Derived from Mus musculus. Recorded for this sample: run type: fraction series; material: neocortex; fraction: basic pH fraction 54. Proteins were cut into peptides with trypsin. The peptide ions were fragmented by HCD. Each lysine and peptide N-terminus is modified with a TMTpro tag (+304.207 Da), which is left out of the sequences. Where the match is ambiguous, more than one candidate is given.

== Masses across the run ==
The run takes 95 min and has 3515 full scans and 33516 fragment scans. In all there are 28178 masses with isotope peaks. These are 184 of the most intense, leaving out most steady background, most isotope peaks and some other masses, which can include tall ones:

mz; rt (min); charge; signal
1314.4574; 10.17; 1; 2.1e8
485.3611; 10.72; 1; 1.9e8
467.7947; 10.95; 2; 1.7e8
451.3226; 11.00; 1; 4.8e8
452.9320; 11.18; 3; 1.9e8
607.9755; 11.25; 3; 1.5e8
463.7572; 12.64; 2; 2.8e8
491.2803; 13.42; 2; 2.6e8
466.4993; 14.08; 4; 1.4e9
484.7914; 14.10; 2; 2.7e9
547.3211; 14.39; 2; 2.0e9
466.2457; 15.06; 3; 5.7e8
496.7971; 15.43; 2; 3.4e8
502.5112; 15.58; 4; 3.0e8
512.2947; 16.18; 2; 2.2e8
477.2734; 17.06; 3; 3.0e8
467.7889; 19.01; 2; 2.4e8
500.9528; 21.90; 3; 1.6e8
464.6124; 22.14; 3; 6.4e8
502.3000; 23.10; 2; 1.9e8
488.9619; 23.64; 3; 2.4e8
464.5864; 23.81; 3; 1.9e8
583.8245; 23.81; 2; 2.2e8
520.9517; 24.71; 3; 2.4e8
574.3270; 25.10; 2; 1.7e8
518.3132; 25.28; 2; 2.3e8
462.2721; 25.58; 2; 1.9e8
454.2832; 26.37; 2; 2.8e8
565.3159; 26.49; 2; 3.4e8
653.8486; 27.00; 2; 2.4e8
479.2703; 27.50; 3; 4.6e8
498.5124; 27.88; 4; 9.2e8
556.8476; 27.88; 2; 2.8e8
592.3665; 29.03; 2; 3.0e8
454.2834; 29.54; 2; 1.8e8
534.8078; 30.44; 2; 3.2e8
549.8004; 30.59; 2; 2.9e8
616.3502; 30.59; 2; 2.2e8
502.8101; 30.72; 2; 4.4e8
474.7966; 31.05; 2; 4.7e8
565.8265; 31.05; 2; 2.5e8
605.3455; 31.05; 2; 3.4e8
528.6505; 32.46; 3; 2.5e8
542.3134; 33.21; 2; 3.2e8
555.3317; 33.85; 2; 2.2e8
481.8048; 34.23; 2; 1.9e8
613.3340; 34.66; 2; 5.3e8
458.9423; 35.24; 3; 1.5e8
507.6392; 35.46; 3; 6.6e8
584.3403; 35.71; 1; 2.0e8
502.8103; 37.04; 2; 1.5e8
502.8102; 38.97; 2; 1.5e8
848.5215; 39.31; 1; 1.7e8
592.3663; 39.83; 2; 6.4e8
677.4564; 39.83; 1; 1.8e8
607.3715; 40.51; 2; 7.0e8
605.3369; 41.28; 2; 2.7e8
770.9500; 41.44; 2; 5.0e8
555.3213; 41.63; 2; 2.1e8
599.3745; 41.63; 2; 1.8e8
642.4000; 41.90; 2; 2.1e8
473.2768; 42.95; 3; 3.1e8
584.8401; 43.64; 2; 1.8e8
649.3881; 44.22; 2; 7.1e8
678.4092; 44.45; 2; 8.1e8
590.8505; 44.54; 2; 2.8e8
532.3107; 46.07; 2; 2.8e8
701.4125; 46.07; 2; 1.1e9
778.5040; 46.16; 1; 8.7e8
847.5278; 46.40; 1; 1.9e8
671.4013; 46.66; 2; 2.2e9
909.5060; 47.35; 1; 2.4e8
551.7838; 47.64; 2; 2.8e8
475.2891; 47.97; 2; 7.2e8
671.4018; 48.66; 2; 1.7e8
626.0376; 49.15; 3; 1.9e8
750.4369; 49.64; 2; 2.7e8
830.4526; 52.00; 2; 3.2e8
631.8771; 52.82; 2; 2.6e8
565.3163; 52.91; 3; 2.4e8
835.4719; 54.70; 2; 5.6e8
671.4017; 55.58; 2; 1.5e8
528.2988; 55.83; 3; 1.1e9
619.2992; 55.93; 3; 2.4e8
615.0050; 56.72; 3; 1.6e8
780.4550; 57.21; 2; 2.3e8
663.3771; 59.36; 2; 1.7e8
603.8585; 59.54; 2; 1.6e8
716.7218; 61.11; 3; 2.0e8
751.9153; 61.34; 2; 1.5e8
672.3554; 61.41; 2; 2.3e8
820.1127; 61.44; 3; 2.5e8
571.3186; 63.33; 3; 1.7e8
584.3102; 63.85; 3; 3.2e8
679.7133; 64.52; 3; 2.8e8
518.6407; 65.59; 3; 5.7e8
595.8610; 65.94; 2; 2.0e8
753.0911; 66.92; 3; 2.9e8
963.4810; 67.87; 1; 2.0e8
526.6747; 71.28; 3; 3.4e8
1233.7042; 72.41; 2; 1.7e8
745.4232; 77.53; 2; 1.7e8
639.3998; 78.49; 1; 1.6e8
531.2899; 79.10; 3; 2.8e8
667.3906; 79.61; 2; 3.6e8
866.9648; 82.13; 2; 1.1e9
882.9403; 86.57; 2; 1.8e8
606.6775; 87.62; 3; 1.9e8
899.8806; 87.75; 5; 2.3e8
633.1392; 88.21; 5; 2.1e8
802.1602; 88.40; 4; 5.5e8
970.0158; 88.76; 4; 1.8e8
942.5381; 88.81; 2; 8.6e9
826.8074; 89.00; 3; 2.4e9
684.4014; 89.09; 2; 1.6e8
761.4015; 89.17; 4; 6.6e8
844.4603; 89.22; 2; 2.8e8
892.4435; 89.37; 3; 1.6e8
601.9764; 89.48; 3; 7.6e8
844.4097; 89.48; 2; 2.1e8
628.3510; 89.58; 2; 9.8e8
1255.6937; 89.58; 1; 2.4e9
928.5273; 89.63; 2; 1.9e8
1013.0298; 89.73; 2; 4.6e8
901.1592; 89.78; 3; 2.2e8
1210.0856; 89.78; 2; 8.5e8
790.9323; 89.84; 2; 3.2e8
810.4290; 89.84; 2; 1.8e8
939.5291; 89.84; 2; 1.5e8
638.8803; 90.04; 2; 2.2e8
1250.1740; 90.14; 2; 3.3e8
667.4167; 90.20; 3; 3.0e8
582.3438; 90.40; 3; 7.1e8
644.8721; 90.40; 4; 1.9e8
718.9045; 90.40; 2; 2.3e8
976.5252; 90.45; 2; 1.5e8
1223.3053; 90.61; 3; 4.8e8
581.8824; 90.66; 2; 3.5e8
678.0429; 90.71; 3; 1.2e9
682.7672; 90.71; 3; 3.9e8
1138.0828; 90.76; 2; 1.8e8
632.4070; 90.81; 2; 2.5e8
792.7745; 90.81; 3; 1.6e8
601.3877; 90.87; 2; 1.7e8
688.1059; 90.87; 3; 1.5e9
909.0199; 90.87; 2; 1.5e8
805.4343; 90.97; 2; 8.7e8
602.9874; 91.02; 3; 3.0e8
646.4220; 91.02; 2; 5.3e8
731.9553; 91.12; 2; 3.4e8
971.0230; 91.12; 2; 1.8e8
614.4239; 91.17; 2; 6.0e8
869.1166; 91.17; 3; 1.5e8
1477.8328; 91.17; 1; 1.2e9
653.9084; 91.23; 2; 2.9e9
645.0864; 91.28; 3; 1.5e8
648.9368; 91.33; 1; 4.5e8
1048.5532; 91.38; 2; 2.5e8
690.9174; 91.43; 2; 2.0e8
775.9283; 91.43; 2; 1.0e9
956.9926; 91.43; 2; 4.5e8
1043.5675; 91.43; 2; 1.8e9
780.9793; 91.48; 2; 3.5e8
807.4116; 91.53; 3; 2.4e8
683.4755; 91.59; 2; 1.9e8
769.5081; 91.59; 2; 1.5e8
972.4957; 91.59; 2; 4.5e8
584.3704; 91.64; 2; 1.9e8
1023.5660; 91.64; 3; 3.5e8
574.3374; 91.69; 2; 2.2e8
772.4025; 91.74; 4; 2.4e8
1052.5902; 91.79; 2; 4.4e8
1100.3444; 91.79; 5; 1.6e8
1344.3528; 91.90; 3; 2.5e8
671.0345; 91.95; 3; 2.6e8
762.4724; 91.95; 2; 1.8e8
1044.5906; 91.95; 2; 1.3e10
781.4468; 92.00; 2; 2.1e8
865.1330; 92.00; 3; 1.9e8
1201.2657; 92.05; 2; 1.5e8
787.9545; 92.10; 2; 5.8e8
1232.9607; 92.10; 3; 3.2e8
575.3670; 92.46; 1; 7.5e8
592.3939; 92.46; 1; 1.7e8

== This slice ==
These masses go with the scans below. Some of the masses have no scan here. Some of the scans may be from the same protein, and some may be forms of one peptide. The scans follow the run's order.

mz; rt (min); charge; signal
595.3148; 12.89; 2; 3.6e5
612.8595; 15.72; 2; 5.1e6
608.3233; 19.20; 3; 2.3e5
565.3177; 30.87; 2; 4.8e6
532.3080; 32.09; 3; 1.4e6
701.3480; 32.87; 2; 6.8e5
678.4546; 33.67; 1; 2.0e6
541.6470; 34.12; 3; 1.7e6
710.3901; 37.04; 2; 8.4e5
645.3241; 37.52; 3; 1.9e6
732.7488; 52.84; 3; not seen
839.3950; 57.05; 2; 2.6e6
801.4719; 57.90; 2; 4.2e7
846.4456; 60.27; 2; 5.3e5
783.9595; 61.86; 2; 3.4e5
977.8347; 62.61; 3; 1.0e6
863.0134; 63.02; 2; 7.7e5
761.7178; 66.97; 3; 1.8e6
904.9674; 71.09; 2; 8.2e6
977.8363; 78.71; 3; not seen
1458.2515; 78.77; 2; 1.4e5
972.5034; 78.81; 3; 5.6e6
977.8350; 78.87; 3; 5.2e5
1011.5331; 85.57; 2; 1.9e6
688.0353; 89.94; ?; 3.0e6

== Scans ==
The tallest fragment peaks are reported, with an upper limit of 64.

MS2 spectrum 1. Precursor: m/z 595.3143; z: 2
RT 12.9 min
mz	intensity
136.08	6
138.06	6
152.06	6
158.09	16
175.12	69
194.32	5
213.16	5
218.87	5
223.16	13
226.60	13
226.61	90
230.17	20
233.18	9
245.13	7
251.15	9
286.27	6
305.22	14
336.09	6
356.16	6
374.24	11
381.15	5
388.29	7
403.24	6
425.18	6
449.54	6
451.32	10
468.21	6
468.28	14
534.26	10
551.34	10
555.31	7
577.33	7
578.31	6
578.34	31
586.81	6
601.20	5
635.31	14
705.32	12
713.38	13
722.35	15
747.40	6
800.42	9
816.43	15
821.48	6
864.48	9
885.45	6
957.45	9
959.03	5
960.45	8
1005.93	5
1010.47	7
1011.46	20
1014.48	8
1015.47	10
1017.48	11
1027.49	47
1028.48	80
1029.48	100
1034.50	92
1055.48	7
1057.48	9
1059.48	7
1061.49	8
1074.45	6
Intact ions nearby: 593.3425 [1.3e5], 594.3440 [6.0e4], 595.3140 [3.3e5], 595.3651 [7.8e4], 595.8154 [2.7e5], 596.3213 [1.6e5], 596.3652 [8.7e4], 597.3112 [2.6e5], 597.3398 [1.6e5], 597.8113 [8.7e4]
Fragment annotation:
ion	m/z
Y immonium	136.08
y(1)-17	158.09
y(1)	175.12
y(2)-17	245.13
whole tag	305.22
b(1)	468.28
y(5)	534.26
b(2)	555.31
y(6)	635.31
y(7)-17	705.32
b(4)	713.38
y(7)	722.35
b(5)	800.42
Matches: {"YSTGSQSR": 0.99}

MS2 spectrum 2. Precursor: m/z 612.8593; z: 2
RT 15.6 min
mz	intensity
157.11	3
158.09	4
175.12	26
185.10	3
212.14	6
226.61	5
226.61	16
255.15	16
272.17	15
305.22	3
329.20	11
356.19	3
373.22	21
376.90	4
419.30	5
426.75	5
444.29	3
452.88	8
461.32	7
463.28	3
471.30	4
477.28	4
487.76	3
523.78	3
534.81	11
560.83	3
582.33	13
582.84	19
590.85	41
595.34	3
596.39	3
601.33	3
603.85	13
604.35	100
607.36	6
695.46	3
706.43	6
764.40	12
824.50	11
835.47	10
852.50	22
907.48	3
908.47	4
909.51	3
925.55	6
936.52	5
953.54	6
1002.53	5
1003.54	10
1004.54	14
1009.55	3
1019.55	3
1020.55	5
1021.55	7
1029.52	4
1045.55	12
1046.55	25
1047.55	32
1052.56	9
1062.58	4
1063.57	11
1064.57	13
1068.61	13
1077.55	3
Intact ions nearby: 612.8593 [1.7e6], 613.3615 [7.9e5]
Fragment annotation:
ion	m/z
y(1)-18	157.11
y(1)-17	158.09
y(1)	175.12
y(2)-17	255.15
y(2)	272.17
whole tag	305.22
y(3)-17	356.19
y(3)	373.22
b(4)(2+)	426.75
b(1)	461.32
b(5)(2+)	477.28
a(2)	596.39
y(5)	601.33
precursor-18(2+)	603.85
precursor-17(2+)	604.35
b(2)-17	607.36
a(3)	695.46
b(3)-17	706.43
y(6)	764.40
a(4)	824.50
b(4)-17	835.47
b(4)	852.50
a(5)	925.55
b(5)-17	936.52
b(5)	953.54
Matches: {"RYVETPR": 0.99}

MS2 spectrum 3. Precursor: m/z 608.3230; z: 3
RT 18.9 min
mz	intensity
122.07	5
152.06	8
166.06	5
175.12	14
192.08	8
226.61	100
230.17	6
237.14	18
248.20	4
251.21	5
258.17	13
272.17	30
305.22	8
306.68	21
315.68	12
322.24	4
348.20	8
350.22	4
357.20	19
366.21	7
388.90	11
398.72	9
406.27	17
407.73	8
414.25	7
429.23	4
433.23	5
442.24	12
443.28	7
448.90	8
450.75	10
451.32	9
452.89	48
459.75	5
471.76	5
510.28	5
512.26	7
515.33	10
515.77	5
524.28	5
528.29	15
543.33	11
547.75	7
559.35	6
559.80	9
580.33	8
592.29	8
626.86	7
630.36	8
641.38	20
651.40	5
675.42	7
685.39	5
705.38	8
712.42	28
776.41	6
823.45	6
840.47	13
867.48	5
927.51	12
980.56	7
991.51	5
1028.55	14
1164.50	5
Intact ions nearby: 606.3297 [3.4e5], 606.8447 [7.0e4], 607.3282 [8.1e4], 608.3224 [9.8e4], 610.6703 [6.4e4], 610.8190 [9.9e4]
Fragment annotation:
ion	m/z
y(1)	175.12
b(2)(2+)	272.17
whole tag	305.22
b(3)-18(2+)	306.68
b(3)(2+)	315.68
b(4)-18(2+)	357.20
b(4)(2+)	366.21
b(1)	406.27
b(5)-18(2+)	407.73
y(4)-64	414.25
a(2)	515.33
b(7)(2+)	524.28
y(5)-64	528.29
b(2)	543.33
b(8)(2+)	559.80
y(5)	592.29
b(3)	630.36
y(6)-64	641.38
y(6)	705.38
y(7)-64	712.42
y(7)	776.41
y(8)-64	840.47
y(9)-64	927.51
y(9)	991.51
y(10)-64	1028.55
Matches: {"THSTTSQAINVGM(ox)R": 0.99}

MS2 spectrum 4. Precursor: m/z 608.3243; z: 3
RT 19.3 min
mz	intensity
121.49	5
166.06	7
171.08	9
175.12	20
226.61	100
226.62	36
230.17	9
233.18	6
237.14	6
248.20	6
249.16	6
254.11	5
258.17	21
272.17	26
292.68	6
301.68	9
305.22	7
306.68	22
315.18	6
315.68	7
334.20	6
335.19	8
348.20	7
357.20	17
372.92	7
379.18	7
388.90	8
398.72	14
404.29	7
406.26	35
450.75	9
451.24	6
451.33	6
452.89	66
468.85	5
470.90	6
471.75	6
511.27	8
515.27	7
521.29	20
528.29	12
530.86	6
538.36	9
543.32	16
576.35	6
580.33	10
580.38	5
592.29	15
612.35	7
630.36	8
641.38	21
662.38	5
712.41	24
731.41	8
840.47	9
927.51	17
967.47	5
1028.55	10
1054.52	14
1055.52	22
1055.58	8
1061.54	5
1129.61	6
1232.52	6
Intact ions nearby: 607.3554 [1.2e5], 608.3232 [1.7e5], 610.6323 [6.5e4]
Same precursor as scan 3 and at about the same time. The peaks in common include scan 3's b(1), b(2), b(2)(2+), b(3), b(3)(2+), y(1) and y(5).
Fragment annotation:
ion	m/z
y(1)	175.12
b(2)(2+)	272.17
whole tag	305.22
b(3)-18(2+)	306.68
y(3)-64	315.18
b(3)(2+)	315.68
b(4)-18(2+)	357.20
y(3)	379.18
b(1)	406.26
b(6)-18(2+)	451.24
b(7)-18(2+)	515.27
y(5)-64	528.29
b(2)	543.32
y(5)	592.29
b(3)-18	612.35
b(3)	630.36
y(6)-64	641.38
y(7)-64	712.41
b(4)	731.41
y(8)-64	840.47
y(9)-64	927.51
y(10)-64	1028.55
y(11)-64	1129.61
Matches: {"THSTTSQAINVGM(ox)R": 0.99}

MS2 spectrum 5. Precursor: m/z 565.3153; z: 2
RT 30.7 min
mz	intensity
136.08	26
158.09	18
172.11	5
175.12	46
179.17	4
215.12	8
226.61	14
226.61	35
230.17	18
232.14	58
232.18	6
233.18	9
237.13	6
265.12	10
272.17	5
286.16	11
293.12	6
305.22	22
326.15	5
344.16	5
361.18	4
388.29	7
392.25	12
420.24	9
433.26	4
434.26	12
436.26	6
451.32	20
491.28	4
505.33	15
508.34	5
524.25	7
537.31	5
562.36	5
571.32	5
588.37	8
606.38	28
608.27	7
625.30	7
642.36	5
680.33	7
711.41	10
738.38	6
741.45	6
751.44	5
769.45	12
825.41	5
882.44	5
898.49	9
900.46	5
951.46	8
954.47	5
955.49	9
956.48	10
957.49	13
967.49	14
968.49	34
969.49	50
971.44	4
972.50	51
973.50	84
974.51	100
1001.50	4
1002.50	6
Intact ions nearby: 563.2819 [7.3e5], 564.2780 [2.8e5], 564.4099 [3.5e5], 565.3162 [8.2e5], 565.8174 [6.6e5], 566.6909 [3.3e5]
Fragment annotation:
ion	m/z
Y immonium	136.08
y(1)-17	158.09
y(1)	175.12
y(2)-17	215.12
y(2)	232.14
whole tag	305.22
y(3)-17	344.16
y(3)	361.18
b(1)	392.25
b(2)	505.33
y(4)	524.25
b(3)-18	588.37
b(3)	606.38
y(5)-17	608.27
y(5)	625.30
y(6)	738.38
a(4)	741.45
b(4)-18	751.44
b(4)	769.45
b(5)	898.49
Matches: {"SITYEGR": 0.99}

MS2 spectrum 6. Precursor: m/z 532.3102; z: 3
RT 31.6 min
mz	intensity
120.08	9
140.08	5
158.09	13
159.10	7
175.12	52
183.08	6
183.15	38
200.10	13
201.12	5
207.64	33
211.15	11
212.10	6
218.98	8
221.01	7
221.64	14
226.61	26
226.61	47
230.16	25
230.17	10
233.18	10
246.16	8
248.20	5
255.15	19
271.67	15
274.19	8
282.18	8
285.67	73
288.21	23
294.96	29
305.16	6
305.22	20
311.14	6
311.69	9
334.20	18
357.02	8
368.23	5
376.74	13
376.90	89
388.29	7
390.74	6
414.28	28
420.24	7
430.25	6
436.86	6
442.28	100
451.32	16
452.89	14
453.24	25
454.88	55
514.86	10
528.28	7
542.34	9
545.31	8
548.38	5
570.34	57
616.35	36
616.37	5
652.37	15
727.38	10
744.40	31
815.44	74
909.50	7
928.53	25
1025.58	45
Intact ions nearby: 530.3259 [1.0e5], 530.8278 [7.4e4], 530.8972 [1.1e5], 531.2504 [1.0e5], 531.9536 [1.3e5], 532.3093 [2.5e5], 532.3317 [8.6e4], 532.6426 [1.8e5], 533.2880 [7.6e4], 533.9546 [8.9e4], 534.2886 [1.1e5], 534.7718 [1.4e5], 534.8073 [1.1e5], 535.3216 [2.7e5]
Fragment annotation:
ion	m/z
y(1)-17	158.09
y(1)	175.12
PL-28 internal	183.15
AQ internal	200.10
PL internal	211.15
b(1)(2+)	221.64
PLA internal	282.18
b(2)(2+)	285.67
y(2)	288.21
whole tag	305.22
b(3)(2+)	334.20
b(4)(2+)	390.74
a(1)	414.28
b(1)	442.28
y(4)-17	528.28
a(2)	542.34
y(4)	545.31
b(2)	570.34
y(5)	616.35
y(6)-17	727.38
y(6)	744.40
y(7)	815.44
y(8)	928.53
y(9)	1025.58
Matches: {"HQPLAQAQELR": 0.99}

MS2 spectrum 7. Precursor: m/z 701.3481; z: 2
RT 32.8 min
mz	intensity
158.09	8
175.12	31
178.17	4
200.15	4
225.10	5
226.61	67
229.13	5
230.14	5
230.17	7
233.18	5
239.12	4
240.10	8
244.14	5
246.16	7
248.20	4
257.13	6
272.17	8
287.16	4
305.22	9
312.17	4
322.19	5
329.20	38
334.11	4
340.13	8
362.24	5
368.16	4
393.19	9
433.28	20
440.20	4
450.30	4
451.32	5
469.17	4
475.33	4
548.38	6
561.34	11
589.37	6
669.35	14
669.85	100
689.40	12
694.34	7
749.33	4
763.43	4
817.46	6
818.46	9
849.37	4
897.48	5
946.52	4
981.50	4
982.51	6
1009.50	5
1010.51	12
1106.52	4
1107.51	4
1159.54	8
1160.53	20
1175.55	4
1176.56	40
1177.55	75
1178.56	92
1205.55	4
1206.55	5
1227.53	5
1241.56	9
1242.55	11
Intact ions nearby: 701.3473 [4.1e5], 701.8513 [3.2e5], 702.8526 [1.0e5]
Fragment annotation:
ion	m/z
y(1)-17	158.09
y(1)	175.12
y(2)-17	229.13
y(2)	246.16
whole tag	305.22
y(3)-64	329.20
b(1)	362.24
y(3)	393.19
b(2)	475.33
b(3)	589.37
precursor-64(2+)	669.35
y(7)-64	749.33
b(5)	763.43
a(7)	981.50
b(7)	1009.50
Matches: {"GLNSSMDM(ox)AR": 0.90}

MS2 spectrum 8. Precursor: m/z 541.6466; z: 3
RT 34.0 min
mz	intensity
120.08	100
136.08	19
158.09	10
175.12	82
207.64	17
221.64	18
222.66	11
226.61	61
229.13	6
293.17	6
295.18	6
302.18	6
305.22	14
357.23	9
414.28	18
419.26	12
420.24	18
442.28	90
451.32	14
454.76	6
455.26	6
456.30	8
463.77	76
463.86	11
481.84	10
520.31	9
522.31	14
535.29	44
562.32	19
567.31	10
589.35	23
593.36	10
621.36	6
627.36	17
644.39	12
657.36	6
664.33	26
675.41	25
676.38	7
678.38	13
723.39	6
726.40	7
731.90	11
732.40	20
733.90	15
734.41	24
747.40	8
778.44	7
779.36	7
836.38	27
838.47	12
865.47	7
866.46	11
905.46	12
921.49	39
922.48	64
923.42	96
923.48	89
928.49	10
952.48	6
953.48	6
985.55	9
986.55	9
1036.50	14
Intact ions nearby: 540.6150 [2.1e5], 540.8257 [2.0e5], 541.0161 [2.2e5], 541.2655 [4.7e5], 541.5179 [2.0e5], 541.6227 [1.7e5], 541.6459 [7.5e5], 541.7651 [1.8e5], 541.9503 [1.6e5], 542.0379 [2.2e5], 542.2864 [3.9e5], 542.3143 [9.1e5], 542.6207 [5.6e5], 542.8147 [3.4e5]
Fragment annotation:
ion	m/z
y(1)-17	158.09
y(1)	175.12
y(3)(2+)	222.66
whole tag	305.22
b(1)	419.26
b(2)	520.31
a(3)	593.36
b(3)	621.36
y(5)-17	627.36
y(5)	644.39
b(4)	678.38
b(5)-18	747.40
b(6)	866.46
y(9)-17	985.55
y(9)-17 13C	986.55
Matches: {"NTTGSTIAEIRR": 0.99}
Likely also present: GAELYAR/2 at m/z 542.31, with y(4) 522.31, b(3) 562.32, b(4) 675.41, b(5) 838.47

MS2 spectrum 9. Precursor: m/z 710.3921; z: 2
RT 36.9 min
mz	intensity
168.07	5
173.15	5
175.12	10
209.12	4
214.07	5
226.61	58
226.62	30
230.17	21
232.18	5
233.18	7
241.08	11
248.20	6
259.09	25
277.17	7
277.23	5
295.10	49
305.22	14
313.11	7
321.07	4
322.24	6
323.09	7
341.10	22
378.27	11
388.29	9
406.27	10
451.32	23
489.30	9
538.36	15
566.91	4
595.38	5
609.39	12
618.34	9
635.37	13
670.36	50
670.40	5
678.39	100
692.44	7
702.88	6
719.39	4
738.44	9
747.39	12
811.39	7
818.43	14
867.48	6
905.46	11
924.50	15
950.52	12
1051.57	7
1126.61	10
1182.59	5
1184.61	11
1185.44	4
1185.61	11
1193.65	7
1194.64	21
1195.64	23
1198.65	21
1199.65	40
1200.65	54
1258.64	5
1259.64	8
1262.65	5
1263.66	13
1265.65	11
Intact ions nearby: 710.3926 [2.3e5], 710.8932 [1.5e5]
Fragment annotation:
ion	m/z
whole tag	305.22
a(1)	378.27
b(1)	406.27
y(1)	451.32
b(2)-64	489.30
y(2)	538.36
y(3)	609.39
b(3)-64	618.34
precursor-64(2+)	678.39
y(4)	738.44
b(4)-64	747.39
b(4)	811.39
b(5)-64	818.43
y(5)	867.48
b(6)-64	905.46
y(6)-64	950.52
Matches: {"TM(ox)EEASK": 0.90}

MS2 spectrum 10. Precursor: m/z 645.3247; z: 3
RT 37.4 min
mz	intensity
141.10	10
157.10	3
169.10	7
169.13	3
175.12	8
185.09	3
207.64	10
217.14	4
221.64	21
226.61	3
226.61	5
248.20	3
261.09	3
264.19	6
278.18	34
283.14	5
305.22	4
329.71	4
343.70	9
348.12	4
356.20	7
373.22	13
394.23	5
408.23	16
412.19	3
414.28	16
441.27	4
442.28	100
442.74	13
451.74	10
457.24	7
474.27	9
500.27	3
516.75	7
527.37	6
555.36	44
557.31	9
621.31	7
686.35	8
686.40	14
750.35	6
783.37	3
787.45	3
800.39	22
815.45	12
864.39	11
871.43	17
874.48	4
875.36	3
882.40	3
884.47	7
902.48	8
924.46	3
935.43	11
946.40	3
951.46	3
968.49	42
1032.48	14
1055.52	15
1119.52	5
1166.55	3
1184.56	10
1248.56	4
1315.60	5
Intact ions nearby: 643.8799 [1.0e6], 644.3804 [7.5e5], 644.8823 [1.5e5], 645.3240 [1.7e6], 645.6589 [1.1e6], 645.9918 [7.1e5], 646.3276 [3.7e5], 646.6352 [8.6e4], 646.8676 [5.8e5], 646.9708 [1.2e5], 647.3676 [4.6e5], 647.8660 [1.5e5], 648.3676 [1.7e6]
Fragment annotation:
ion	m/z
PA-28 internal	141.10
SP-28 internal	157.10
PA internal	169.10
y(1)	175.12
SP internal	185.09
b(1)(2+)	221.64
ME internal	261.09
b(2)(2+)	278.18
PAN internal	283.14
whole tag	305.22
b(3)(2+)	343.70
MES internal	348.12
y(3)-17	356.20
y(3)	373.22
b(4)(2+)	408.23
PANE internal	412.19
a(1)	414.28
b(1)	442.28
b(5)-18(2+)	442.74
b(5)(2+)	451.74
y(4)-17	457.24
y(4)	474.27
b(6)(2+)	500.27
y(9)(2+)	516.75
a(2)	527.37
b(2)	555.36
y(5)-64	557.31
y(5)	621.31
y(6)-64	686.35
b(3)	686.40
y(6)	750.35
a(4)	787.45
y(7)-64	800.39
b(4)	815.45
y(7)	864.39
y(8)-64	871.43
a(5)	874.48
b(5)-18	884.47
b(5)	902.48
y(8)	935.43
y(9)-64	968.49
y(9)	1032.48
y(10)-64	1055.52
y(10)	1119.52
y(11)-64	1184.56
y(11)	1248.56
y(12)-64	1315.60
Matches: {"HLMESPANEM(ox)TPTR": 0.99}

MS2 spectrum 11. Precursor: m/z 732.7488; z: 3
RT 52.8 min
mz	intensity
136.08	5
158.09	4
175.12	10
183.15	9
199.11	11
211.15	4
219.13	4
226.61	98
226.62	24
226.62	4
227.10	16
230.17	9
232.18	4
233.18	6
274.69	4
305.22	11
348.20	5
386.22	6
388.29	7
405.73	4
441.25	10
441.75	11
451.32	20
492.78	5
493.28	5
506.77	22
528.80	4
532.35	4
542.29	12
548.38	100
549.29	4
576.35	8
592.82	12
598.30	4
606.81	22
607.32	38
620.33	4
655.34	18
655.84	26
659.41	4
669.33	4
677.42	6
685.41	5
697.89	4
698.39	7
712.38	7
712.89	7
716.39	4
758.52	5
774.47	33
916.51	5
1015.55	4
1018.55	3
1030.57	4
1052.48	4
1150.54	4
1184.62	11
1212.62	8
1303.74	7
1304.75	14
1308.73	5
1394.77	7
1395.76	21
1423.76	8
Fragment annotation:
ion	m/z
y(2)(2+)	274.69
whole tag	305.22
b(3)-18(2+)	348.20
b(4)(2+)	405.73
b(5)(2+)	441.25
b(5)(2+) 13C	441.75
y(1)	451.32
b(6)(2+)	506.77
b(7)(2+)	542.29
y(2)	548.38
b(2)	576.35
b(8)-17(2+)	598.30
b(8)(2+)	606.81
b(9)(2+)	655.34
b(9)(2+) 13C	655.84
y(3)-18	659.41
y(3)	677.42
a(3)	685.41
y(4)	774.47
a(8)	1184.62
b(8)	1212.62
Matches: {"RDHPAMAEPLPEPK": 0.99}

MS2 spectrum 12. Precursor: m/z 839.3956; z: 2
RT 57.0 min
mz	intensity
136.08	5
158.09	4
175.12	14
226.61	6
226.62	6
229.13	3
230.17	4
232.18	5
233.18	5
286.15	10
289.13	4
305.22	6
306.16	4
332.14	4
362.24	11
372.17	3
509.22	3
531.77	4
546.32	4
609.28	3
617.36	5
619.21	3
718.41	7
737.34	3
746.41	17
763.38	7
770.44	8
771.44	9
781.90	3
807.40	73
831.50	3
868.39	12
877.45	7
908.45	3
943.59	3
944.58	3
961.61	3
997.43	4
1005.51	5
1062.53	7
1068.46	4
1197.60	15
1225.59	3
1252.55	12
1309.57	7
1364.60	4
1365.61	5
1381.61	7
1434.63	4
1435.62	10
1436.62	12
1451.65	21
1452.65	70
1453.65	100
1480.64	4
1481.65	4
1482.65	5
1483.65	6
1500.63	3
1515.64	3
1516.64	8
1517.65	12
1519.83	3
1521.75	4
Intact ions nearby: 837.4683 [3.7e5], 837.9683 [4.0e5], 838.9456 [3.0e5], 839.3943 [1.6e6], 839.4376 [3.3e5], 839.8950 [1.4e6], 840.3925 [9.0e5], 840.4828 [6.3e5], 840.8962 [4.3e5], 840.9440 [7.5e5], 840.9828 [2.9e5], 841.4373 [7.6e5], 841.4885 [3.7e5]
Fragment annotation:
ion	m/z
Y immonium	136.08
y(1)-17	158.09
y(1)	175.12
y(2)-17	289.13
whole tag	305.22
y(2)	306.16
b(1)	362.24
b(3)	546.32
y(5)-64	609.28
b(4)	617.36
a(5)	718.41
y(6)-64	737.34
b(5)	746.41
precursor-64(2+)	807.40
y(7)-64	868.39
b(6)	877.45
y(8)-64	997.43
b(7)	1005.51
b(8)	1062.53
y(9)-64	1068.46
a(9)	1197.60
b(9)	1225.59
y(11)-64	1252.55
Matches: {"GPSAEMQGYM(ox)MR": 0.90}

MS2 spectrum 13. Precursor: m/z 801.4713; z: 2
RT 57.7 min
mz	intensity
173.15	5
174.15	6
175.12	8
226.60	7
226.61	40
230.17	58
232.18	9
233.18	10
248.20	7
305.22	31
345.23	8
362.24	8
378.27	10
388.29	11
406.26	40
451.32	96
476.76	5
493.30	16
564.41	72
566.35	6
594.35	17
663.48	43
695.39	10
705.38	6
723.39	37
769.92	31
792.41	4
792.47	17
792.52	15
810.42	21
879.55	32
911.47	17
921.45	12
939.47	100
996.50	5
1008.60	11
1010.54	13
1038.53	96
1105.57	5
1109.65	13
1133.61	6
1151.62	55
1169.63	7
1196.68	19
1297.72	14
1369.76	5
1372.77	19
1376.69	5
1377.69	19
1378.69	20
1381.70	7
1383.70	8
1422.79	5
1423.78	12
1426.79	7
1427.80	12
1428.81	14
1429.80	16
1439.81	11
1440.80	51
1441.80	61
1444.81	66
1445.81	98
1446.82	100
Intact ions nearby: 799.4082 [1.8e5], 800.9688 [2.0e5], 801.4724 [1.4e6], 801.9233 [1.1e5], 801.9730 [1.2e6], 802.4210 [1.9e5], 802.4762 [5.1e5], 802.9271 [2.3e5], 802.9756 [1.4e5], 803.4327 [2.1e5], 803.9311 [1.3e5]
Fragment annotation:
ion	m/z
whole tag	305.22
a(1)	378.27
b(1)	406.26
y(1)	451.32
b(2)	493.30
y(2)	564.41
a(3)	566.35
b(3)	594.35
y(3)	663.48
a(4)	695.39
b(4)-18	705.38
b(4)	723.39
b(5)-18	792.41
precursor-18(2+)	792.47
y(4)	792.52
b(5)	810.42
y(5)	879.55
a(6)	911.47
b(6)-18	921.45
b(6)	939.47
y(6)	1008.60
a(7)	1010.54
b(7)	1038.53
y(7)	1109.65
b(8)-18	1133.61
b(8)	1151.62
y(8)	1196.68
Matches: {"TSTESEVLK": 0.99}

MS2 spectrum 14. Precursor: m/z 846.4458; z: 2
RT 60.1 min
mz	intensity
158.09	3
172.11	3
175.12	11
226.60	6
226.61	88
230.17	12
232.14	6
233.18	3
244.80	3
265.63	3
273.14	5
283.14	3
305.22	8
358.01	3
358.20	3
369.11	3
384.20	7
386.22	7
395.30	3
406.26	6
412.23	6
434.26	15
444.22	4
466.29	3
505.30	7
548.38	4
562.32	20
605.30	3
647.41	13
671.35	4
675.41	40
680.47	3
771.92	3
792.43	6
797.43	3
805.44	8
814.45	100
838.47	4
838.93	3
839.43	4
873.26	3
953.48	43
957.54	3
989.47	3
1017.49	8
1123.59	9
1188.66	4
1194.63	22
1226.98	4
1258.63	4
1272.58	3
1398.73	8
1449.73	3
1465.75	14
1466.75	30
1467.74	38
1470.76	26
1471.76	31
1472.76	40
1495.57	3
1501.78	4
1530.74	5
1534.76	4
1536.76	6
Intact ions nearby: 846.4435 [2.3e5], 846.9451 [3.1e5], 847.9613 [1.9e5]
Fragment annotation:
ion	m/z
y(1)-17	158.09
y(1)	175.12
y(2)	232.14
whole tag	305.22
a(1)	406.26
y(4)-64	412.23
b(1)	434.26
b(2)	505.30
b(3)	562.32
a(4)	647.41
y(7)-64	671.35
b(4)	675.41
precursor-64(2+)	814.45
y(10)-64	953.48
b(7)	957.54
y(10)	1017.49
y(12)-64	1123.59
y(13)-64	1194.63
y(13)	1258.63
Matches: {"EAGLPGQATSPM(ox)GR": 0.99}

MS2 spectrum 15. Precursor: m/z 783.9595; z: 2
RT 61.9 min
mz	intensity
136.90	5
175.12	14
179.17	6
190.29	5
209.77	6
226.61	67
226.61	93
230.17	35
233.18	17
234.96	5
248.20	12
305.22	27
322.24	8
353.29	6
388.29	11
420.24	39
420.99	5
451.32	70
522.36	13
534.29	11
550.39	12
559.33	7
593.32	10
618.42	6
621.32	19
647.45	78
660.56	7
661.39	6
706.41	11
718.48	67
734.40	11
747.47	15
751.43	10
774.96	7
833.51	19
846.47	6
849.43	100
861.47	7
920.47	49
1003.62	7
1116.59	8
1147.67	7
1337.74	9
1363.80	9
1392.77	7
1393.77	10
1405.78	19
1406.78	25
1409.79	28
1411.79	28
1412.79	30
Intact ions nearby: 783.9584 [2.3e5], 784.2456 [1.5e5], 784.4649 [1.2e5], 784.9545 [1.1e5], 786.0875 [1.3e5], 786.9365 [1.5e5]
Fragment annotation:
ion	m/z
whole tag	305.22
b(1)	420.24
y(1)	451.32
b(2)	534.29
y(2)	550.39
a(3)	593.32
b(3)	621.32
y(3)	647.45
a(4)	706.41
y(4)	718.48
b(4)	734.40
precursor-18(2+)	774.96
y(5)	833.51
b(5)	849.43
b(6)	920.47
b(8)	1116.59
y(8)	1147.67
Matches: {"DNSLDAPVK": 0.99}

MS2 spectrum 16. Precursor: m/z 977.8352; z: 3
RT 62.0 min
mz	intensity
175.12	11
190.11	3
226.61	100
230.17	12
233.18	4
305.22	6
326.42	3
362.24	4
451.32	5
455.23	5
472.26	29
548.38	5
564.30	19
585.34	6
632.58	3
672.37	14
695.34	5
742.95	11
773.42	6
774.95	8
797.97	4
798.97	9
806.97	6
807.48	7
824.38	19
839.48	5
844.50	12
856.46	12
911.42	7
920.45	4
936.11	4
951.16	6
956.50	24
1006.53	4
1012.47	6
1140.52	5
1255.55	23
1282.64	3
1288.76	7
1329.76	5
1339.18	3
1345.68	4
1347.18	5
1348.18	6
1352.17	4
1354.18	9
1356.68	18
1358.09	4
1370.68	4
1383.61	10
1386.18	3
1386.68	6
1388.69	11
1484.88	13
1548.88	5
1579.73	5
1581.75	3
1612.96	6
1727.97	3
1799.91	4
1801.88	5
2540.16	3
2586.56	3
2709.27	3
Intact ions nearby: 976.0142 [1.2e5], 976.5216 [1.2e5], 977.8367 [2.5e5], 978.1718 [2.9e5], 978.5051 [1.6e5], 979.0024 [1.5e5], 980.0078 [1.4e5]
Fragment annotation:
ion	m/z
y(1)	175.12
whole tag	305.22
b(1)	362.24
y(4)-17	455.23
y(4)	472.26
b(3)	564.30
y(5)	585.34
y(6)	672.37
b(4)	695.34
y(11)-64(2+)	742.95
y(7)	773.42
y(11)(2+)	774.95
b(5)	824.38
y(8)-64	856.46
b(6)	911.42
y(8)	920.45
precursor-64(3+)	956.50
b(13)(2+)	1006.53
b(7)	1012.47
b(8)	1140.52
b(9)	1255.55
y(9)-64	1288.76
b(20)-17(2+)	1370.68
b(10)	1383.61
y(11)-64	1484.88
y(11)	1548.88
b(12)	1579.73
y(13)-64	1727.97
Matches: {"GSDMESTQDQPVKM(ox)TSLPAER": 0.99}

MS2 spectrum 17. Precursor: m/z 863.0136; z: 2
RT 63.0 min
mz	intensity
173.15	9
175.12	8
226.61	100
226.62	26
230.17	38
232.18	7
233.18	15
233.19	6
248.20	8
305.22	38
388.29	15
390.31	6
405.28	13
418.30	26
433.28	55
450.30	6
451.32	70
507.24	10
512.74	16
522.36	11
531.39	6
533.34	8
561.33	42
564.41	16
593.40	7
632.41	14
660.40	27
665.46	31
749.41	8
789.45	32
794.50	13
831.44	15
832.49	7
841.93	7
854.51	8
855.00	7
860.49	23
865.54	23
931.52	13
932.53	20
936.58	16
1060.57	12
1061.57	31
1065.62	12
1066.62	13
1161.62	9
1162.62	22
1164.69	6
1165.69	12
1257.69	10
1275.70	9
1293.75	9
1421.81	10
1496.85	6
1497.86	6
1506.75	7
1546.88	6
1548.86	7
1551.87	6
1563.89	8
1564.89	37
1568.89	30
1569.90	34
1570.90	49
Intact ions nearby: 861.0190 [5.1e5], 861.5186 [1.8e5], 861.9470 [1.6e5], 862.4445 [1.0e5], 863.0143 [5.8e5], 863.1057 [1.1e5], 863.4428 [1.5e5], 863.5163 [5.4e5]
Fragment annotation:
ion	m/z
whole tag	305.22
a(1)	405.28
b(1)	433.28
y(1)	451.32
a(2)	533.34
b(2)	561.33
y(2)	564.41
a(3)	632.41
b(3)	660.40
y(3)	665.46
b(4)	789.45
y(4)	794.50
a(5)	832.49
b(5)	860.49
y(5)	865.54
b(6)	931.52
y(6)	936.58
b(7)	1060.57
y(7)	1065.62
y(7) 13C	1066.62
b(8)	1161.62
y(8)	1164.69
Matches: {"QQVEAAETIK": 0.99}

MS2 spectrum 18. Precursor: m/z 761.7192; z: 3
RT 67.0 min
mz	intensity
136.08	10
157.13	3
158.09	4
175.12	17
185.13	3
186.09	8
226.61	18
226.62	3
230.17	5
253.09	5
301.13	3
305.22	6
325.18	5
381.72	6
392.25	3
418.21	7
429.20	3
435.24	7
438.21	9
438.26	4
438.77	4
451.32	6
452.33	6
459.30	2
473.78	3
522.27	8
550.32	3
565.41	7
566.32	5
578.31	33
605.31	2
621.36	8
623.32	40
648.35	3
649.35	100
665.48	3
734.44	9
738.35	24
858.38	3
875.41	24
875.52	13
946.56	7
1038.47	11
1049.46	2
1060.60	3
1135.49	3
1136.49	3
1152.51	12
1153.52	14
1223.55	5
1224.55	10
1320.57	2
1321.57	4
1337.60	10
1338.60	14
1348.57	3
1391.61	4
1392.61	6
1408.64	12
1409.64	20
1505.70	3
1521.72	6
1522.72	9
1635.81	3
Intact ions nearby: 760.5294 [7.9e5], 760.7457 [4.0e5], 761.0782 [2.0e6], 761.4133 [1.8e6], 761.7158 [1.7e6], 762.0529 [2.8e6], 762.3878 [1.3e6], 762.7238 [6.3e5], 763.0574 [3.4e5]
Fragment annotation:
ion	m/z
Y immonium	136.08
AI-28 internal	157.13
y(1)-17	158.09
y(1)	175.12
AI internal	185.13
AN internal	186.09
HD internal	253.09
YH internal	301.13
whole tag	305.22
b(1)	392.25
y(3)-17	418.21
y(7)-18(2+)	429.20
y(3)	435.24
y(7)(2+)	438.21
y(4)	522.27
a(3)	550.32
b(3)	578.31
y(5)-18	605.31
a(4)	621.36
y(5)	623.32
b(4)	649.35
y(6)	738.35
y(7)-17	858.38
y(7)	875.41
b(6)	875.52
b(7)	946.56
y(8)	1038.47
b(8)	1060.60
y(9)-17	1135.49
y(9)-17 13C	1136.49
y(9)	1152.51
y(9) 13C	1153.52
y(10)	1223.55
y(11)-17	1320.57
y(11)-17 13C	1321.57
y(11)	1337.60
y(11) 13C	1338.60
y(12)-17	1391.61
y(12)-17 13C	1392.61
y(12)	1408.64
y(12) 13C	1409.64
y(13)	1521.72
y(13) 13C	1522.72
Matches: {"SGEAIIANANYHDTSPYR": 0.99}

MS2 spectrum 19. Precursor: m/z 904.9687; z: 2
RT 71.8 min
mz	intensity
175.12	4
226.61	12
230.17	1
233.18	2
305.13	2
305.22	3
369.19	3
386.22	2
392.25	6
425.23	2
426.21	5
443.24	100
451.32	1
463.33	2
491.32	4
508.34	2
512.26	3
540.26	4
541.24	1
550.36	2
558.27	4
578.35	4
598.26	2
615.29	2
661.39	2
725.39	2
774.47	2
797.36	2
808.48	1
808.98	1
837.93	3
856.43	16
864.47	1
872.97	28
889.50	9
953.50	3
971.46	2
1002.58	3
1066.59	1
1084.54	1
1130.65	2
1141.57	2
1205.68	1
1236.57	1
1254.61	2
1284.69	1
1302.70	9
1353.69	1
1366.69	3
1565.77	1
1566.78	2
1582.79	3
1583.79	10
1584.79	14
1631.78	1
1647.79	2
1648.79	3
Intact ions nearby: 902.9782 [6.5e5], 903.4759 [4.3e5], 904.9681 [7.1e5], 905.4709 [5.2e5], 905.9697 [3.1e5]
Fragment annotation:
ion	m/z
y(1)	175.12
whole tag	305.22
y(4)-17	369.19
y(4)	386.22
b(1)	392.25
y(5)-17	426.21
y(5)	443.24
a(2)	463.33
b(2)	491.32
y(6)-18	540.26
y(6)-17	541.24
a(3)	550.36
y(6)	558.27
b(3)	578.35
y(7)-17	598.26
y(7)	615.29
b(4)-64	661.39
b(4)	725.39
b(5)-64	774.47
y(9)	856.43
precursor-64(2+)	872.97
b(6)-64	889.50
b(6)	953.50
y(10)	971.46
b(7)-64	1002.58
b(7)	1066.59
y(11)	1084.54
b(8)-64	1130.65
y(13)-64	1254.61
b(10)-64	1302.70
y(14)-64	1353.69
b(10)	1366.69
Matches: {"SVSM(ox)LDLQGDGPGGR": 0.99}

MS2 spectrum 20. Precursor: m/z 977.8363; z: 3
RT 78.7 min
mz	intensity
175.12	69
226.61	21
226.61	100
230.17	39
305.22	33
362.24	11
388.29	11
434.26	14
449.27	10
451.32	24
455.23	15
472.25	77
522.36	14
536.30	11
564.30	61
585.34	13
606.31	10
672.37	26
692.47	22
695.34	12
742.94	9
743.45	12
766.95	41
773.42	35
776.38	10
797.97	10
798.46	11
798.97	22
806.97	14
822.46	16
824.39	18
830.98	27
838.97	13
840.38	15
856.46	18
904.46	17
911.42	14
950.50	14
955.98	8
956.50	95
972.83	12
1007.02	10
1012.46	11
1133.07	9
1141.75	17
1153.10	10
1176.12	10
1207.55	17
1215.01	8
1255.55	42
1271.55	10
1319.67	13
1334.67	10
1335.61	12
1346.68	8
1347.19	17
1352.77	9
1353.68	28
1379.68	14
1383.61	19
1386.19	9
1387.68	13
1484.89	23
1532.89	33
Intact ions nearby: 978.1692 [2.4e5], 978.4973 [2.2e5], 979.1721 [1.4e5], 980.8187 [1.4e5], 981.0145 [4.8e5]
The same precursor as scan 16, but 17 min later. Recurring here: that scan's b(7), b(9), b(10), y(1), y(4), y(5), y(6) and y(7).
Fragment annotation:
ion	m/z
y(1)	175.12
whole tag	305.22
b(1)	362.24
b(2)	449.27
y(4)-17	455.23
y(4)	472.25
a(3)	536.30
b(3)	564.30
y(5)	585.34
y(6)	672.37
b(4)	695.34
y(7)	773.42
y(12)-64(2+)	806.97
b(5)	824.39
y(12)(2+)	838.97
y(8)-64	856.46
b(6)	911.42
precursor-64(3+)	956.50
b(7)	1012.46
b(9)	1255.55
y(9)	1352.77
b(10)	1383.61
y(11)-64	1484.89
Matches: {"GSDMESTQDQPVKM(ox)TSLPAER": 0.98}

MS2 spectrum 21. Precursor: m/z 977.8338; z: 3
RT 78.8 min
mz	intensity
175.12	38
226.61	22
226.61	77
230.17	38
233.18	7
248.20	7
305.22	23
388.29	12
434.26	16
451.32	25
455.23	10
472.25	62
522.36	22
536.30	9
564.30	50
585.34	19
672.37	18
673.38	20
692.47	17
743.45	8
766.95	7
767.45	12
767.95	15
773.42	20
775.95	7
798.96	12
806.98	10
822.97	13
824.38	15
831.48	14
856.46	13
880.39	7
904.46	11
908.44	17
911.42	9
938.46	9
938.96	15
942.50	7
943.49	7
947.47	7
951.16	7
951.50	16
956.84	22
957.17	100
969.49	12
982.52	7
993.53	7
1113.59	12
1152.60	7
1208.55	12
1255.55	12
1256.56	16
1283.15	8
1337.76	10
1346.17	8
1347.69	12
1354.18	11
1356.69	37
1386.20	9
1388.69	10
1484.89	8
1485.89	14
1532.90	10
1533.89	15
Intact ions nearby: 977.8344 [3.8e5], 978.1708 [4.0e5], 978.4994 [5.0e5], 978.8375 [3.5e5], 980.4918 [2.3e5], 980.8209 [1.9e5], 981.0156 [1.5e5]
The same precursor as scan 16, but 17 min later. Shared peaks include that scan's b(5), b(6), b(9), y(1), y(4), y(5), y(6) and y(7).
Fragment annotation:
ion	m/z
y(1)	175.12
whole tag	305.22
y(4)-17	455.23
y(4)	472.25
a(3)	536.30
b(3)	564.30
y(5)	585.34
y(6)	672.37
y(7)	773.42
b(5)	824.38
y(8)-64	856.46
b(6)	911.42
b(9)	1255.55
b(9) 13C	1256.56
y(11)-64	1484.89
y(11)-64 13C	1485.89
Matches: {"GSDMESTQDQPVKM(ox)TSLPAER": 0.80, "GSDM(ox)ESTQDQPVKMTSLPAER": 0.05}
The doubt is over which residue is modified.

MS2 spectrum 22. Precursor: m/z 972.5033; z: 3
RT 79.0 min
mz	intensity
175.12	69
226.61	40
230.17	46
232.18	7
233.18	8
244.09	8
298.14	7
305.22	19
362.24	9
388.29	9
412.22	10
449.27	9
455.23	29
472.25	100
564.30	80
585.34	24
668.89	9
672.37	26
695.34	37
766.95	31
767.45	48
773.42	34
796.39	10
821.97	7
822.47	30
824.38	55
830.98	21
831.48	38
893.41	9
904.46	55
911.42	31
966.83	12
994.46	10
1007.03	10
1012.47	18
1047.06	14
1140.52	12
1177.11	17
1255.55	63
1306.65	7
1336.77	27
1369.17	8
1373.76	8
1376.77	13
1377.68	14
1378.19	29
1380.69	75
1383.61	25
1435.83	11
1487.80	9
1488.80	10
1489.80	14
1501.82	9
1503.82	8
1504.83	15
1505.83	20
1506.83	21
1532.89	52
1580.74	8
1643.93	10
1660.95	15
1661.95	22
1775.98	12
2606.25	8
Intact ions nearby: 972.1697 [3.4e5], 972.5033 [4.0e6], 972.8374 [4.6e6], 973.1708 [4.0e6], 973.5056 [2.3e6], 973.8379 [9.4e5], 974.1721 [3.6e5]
Relative to scan 16, this peptide measures about 16.00 Da lighter. The peaks in common include that scan's b(8), b(9), b(10), y(1), y(4), y(5), y(6) and y(7). Shifted by that mass, divided by the ion's charge: that scan's y(8) to 904.46, y(11) to 1532.89, y(11)(2+) to 766.95.
Fragment annotation:
ion	m/z
y(1)	175.12
QD internal	244.09
PAE internal	298.14
whole tag	305.22
b(1)	362.24
b(2)	449.27
y(4)-17	455.23
y(4)	472.25
b(3)	564.30
y(5)	585.34
y(9)(2+)	668.89
y(6)	672.37
b(4)	695.34
y(11)(2+)	766.95
y(11)(2+) 13C	767.45
y(7)	773.42
a(5)	796.39
y(12)-18(2+)	821.97
y(12)-17(2+)	822.47
b(5)	824.38
y(12)(2+)	830.98
y(12)(2+) 13C	831.48
b(6)-18	893.41
y(8)	904.46
b(6)	911.42
precursor-17(3+)	966.83
b(7)-18	994.46
b(7)	1012.47
b(8)	1140.52
b(9)	1255.55
y(9)	1336.77
b(10)	1383.61
y(10)	1435.83
y(11)	1532.89
y(12)-17	1643.93
y(12)	1660.95
y(12) 13C	1661.95
y(13)	1775.98
Matches: {"GSDMESTQDQPVKMTSLPAER": 0.99}

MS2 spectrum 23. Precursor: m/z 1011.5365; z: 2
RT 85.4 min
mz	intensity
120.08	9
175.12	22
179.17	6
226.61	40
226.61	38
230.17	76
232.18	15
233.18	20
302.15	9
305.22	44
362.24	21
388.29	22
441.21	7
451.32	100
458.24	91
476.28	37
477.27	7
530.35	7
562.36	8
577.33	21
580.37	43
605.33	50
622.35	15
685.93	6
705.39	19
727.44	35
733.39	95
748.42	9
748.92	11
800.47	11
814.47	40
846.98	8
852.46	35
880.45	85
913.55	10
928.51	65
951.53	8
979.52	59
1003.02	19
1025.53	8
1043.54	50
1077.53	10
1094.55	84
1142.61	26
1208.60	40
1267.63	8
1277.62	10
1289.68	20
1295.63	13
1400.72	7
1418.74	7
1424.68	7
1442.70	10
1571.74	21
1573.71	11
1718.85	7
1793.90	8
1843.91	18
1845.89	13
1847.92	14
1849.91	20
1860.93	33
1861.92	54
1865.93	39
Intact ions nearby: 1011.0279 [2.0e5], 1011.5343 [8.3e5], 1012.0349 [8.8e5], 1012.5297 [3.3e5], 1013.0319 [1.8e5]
Fragment annotation:
ion	m/z
F immonium	120.08
whole tag	305.22
b(1)	362.24
y(1)	451.32
b(2)	476.28
y(2)-18	562.36
a(3)	577.33
y(2)	580.37
b(3)	605.33
a(4)	705.39
y(3)	727.44
b(4)	733.39
y(4)	814.47
a(5)	852.46
b(5)	880.45
y(5)	928.51
a(6)	951.53
b(6)	979.52
precursor-17(2+)	1003.02
y(6)-18	1025.53
y(6)	1043.54
b(7)-17	1077.53
b(7)	1094.55
y(7)	1142.61
b(8)	1208.60
a(9)	1267.63
b(9)-18	1277.62
y(8)	1289.68
b(9)	1295.63
y(9)-17	1400.72
b(10)-18	1424.68
b(10)	1442.70
b(11)	1571.74
Matches: {"GNEQFVDNSFEK": 0.99}

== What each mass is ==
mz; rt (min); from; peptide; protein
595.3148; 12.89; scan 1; YSTGSQSR; Adgrl3
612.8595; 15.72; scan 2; RYVETPR; Nefl
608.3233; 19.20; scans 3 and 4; THSTTSQAINVGM(ox)R; Elac2
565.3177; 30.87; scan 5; SITYEGR; Elac2
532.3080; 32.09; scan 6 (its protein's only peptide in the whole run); HQPLAQAQELR; Slc19a1 (rests on one peptide)
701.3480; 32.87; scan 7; GLNSSMDM(ox)AR; Syngap1
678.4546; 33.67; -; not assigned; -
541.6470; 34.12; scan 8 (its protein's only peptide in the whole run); NTTGSTIAEIRR; Zmynd8 (rests on one peptide)
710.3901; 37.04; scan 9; TM(ox)EEASK; Nmt1
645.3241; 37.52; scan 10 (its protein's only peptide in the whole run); HLMESPANEM(ox)TPTR; Lap3 (rests on one peptide)
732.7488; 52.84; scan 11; RDHPAMAEPLPEPK; Syngap1
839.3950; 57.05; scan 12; GPSAEMQGYM(ox)MR; Syngap1
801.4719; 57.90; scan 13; TSTESEVLK; Mthfd1
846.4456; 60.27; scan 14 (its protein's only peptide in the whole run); EAGLPGQATSPM(ox)GR; Coq8a (rests on one peptide)
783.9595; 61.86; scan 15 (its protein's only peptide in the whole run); DNSLDAPVK; Mapkapk5 (rests on one peptide)
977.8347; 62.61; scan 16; GSDMESTQDQPVKM(ox)TSLPAER; Nmt1
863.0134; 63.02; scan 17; QQVEAAETIK; Macf1
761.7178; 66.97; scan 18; SGEAIIANANYHDTSPYR; Adgrl3
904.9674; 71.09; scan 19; SVSM(ox)LDLQGDGPGGR; Syngap1
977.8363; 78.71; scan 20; GSDMESTQDQPVKM(ox)TSLPAER; Nmt1
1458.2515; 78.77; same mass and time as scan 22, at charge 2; GSDMESTQDQPVKMTSLPAER; Nmt1
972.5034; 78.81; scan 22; GSDMESTQDQPVKMTSLPAER; Nmt1
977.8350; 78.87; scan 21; GSDMESTQDQPVKM(ox)TSLPAER (site uncertain); Nmt1
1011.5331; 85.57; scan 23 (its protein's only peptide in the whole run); GNEQFVDNSFEK; Ccp110 (rests on one peptide)
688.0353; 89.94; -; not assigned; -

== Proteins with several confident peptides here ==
- Scans 1 and 18: 2 peptides of Adhesion G protein-coupled receptor L3 (Adgrl3, Q80TS3). These scans cover residues 307-324 and 1234-1241 of its 1537 residues.
- Scans 3, 4 and 5: 2 peptides of Zinc phosphodiesterase ELAC protein 2 (Elac2, Q80Y81). These scans cover residues 279-285 and 697-710 of its 831 residues.
- Scans 7, 11, 12 and 19: 4 peptides of Ras/Rap GTPase-activating protein SynGAP (Syngap1, F6SEU4). These scans cover residues 750-761, 776-785, 840-854 and 1272-1285 of its 1340 residues.
- Scans 9, 16, 20, 21 and 22: 2 peptides of Glycylpeptide N-tetradecanoyltransferase 1 (Nmt1, O70310). These scans cover residues 68-88 and 108-114 of its 496 residues.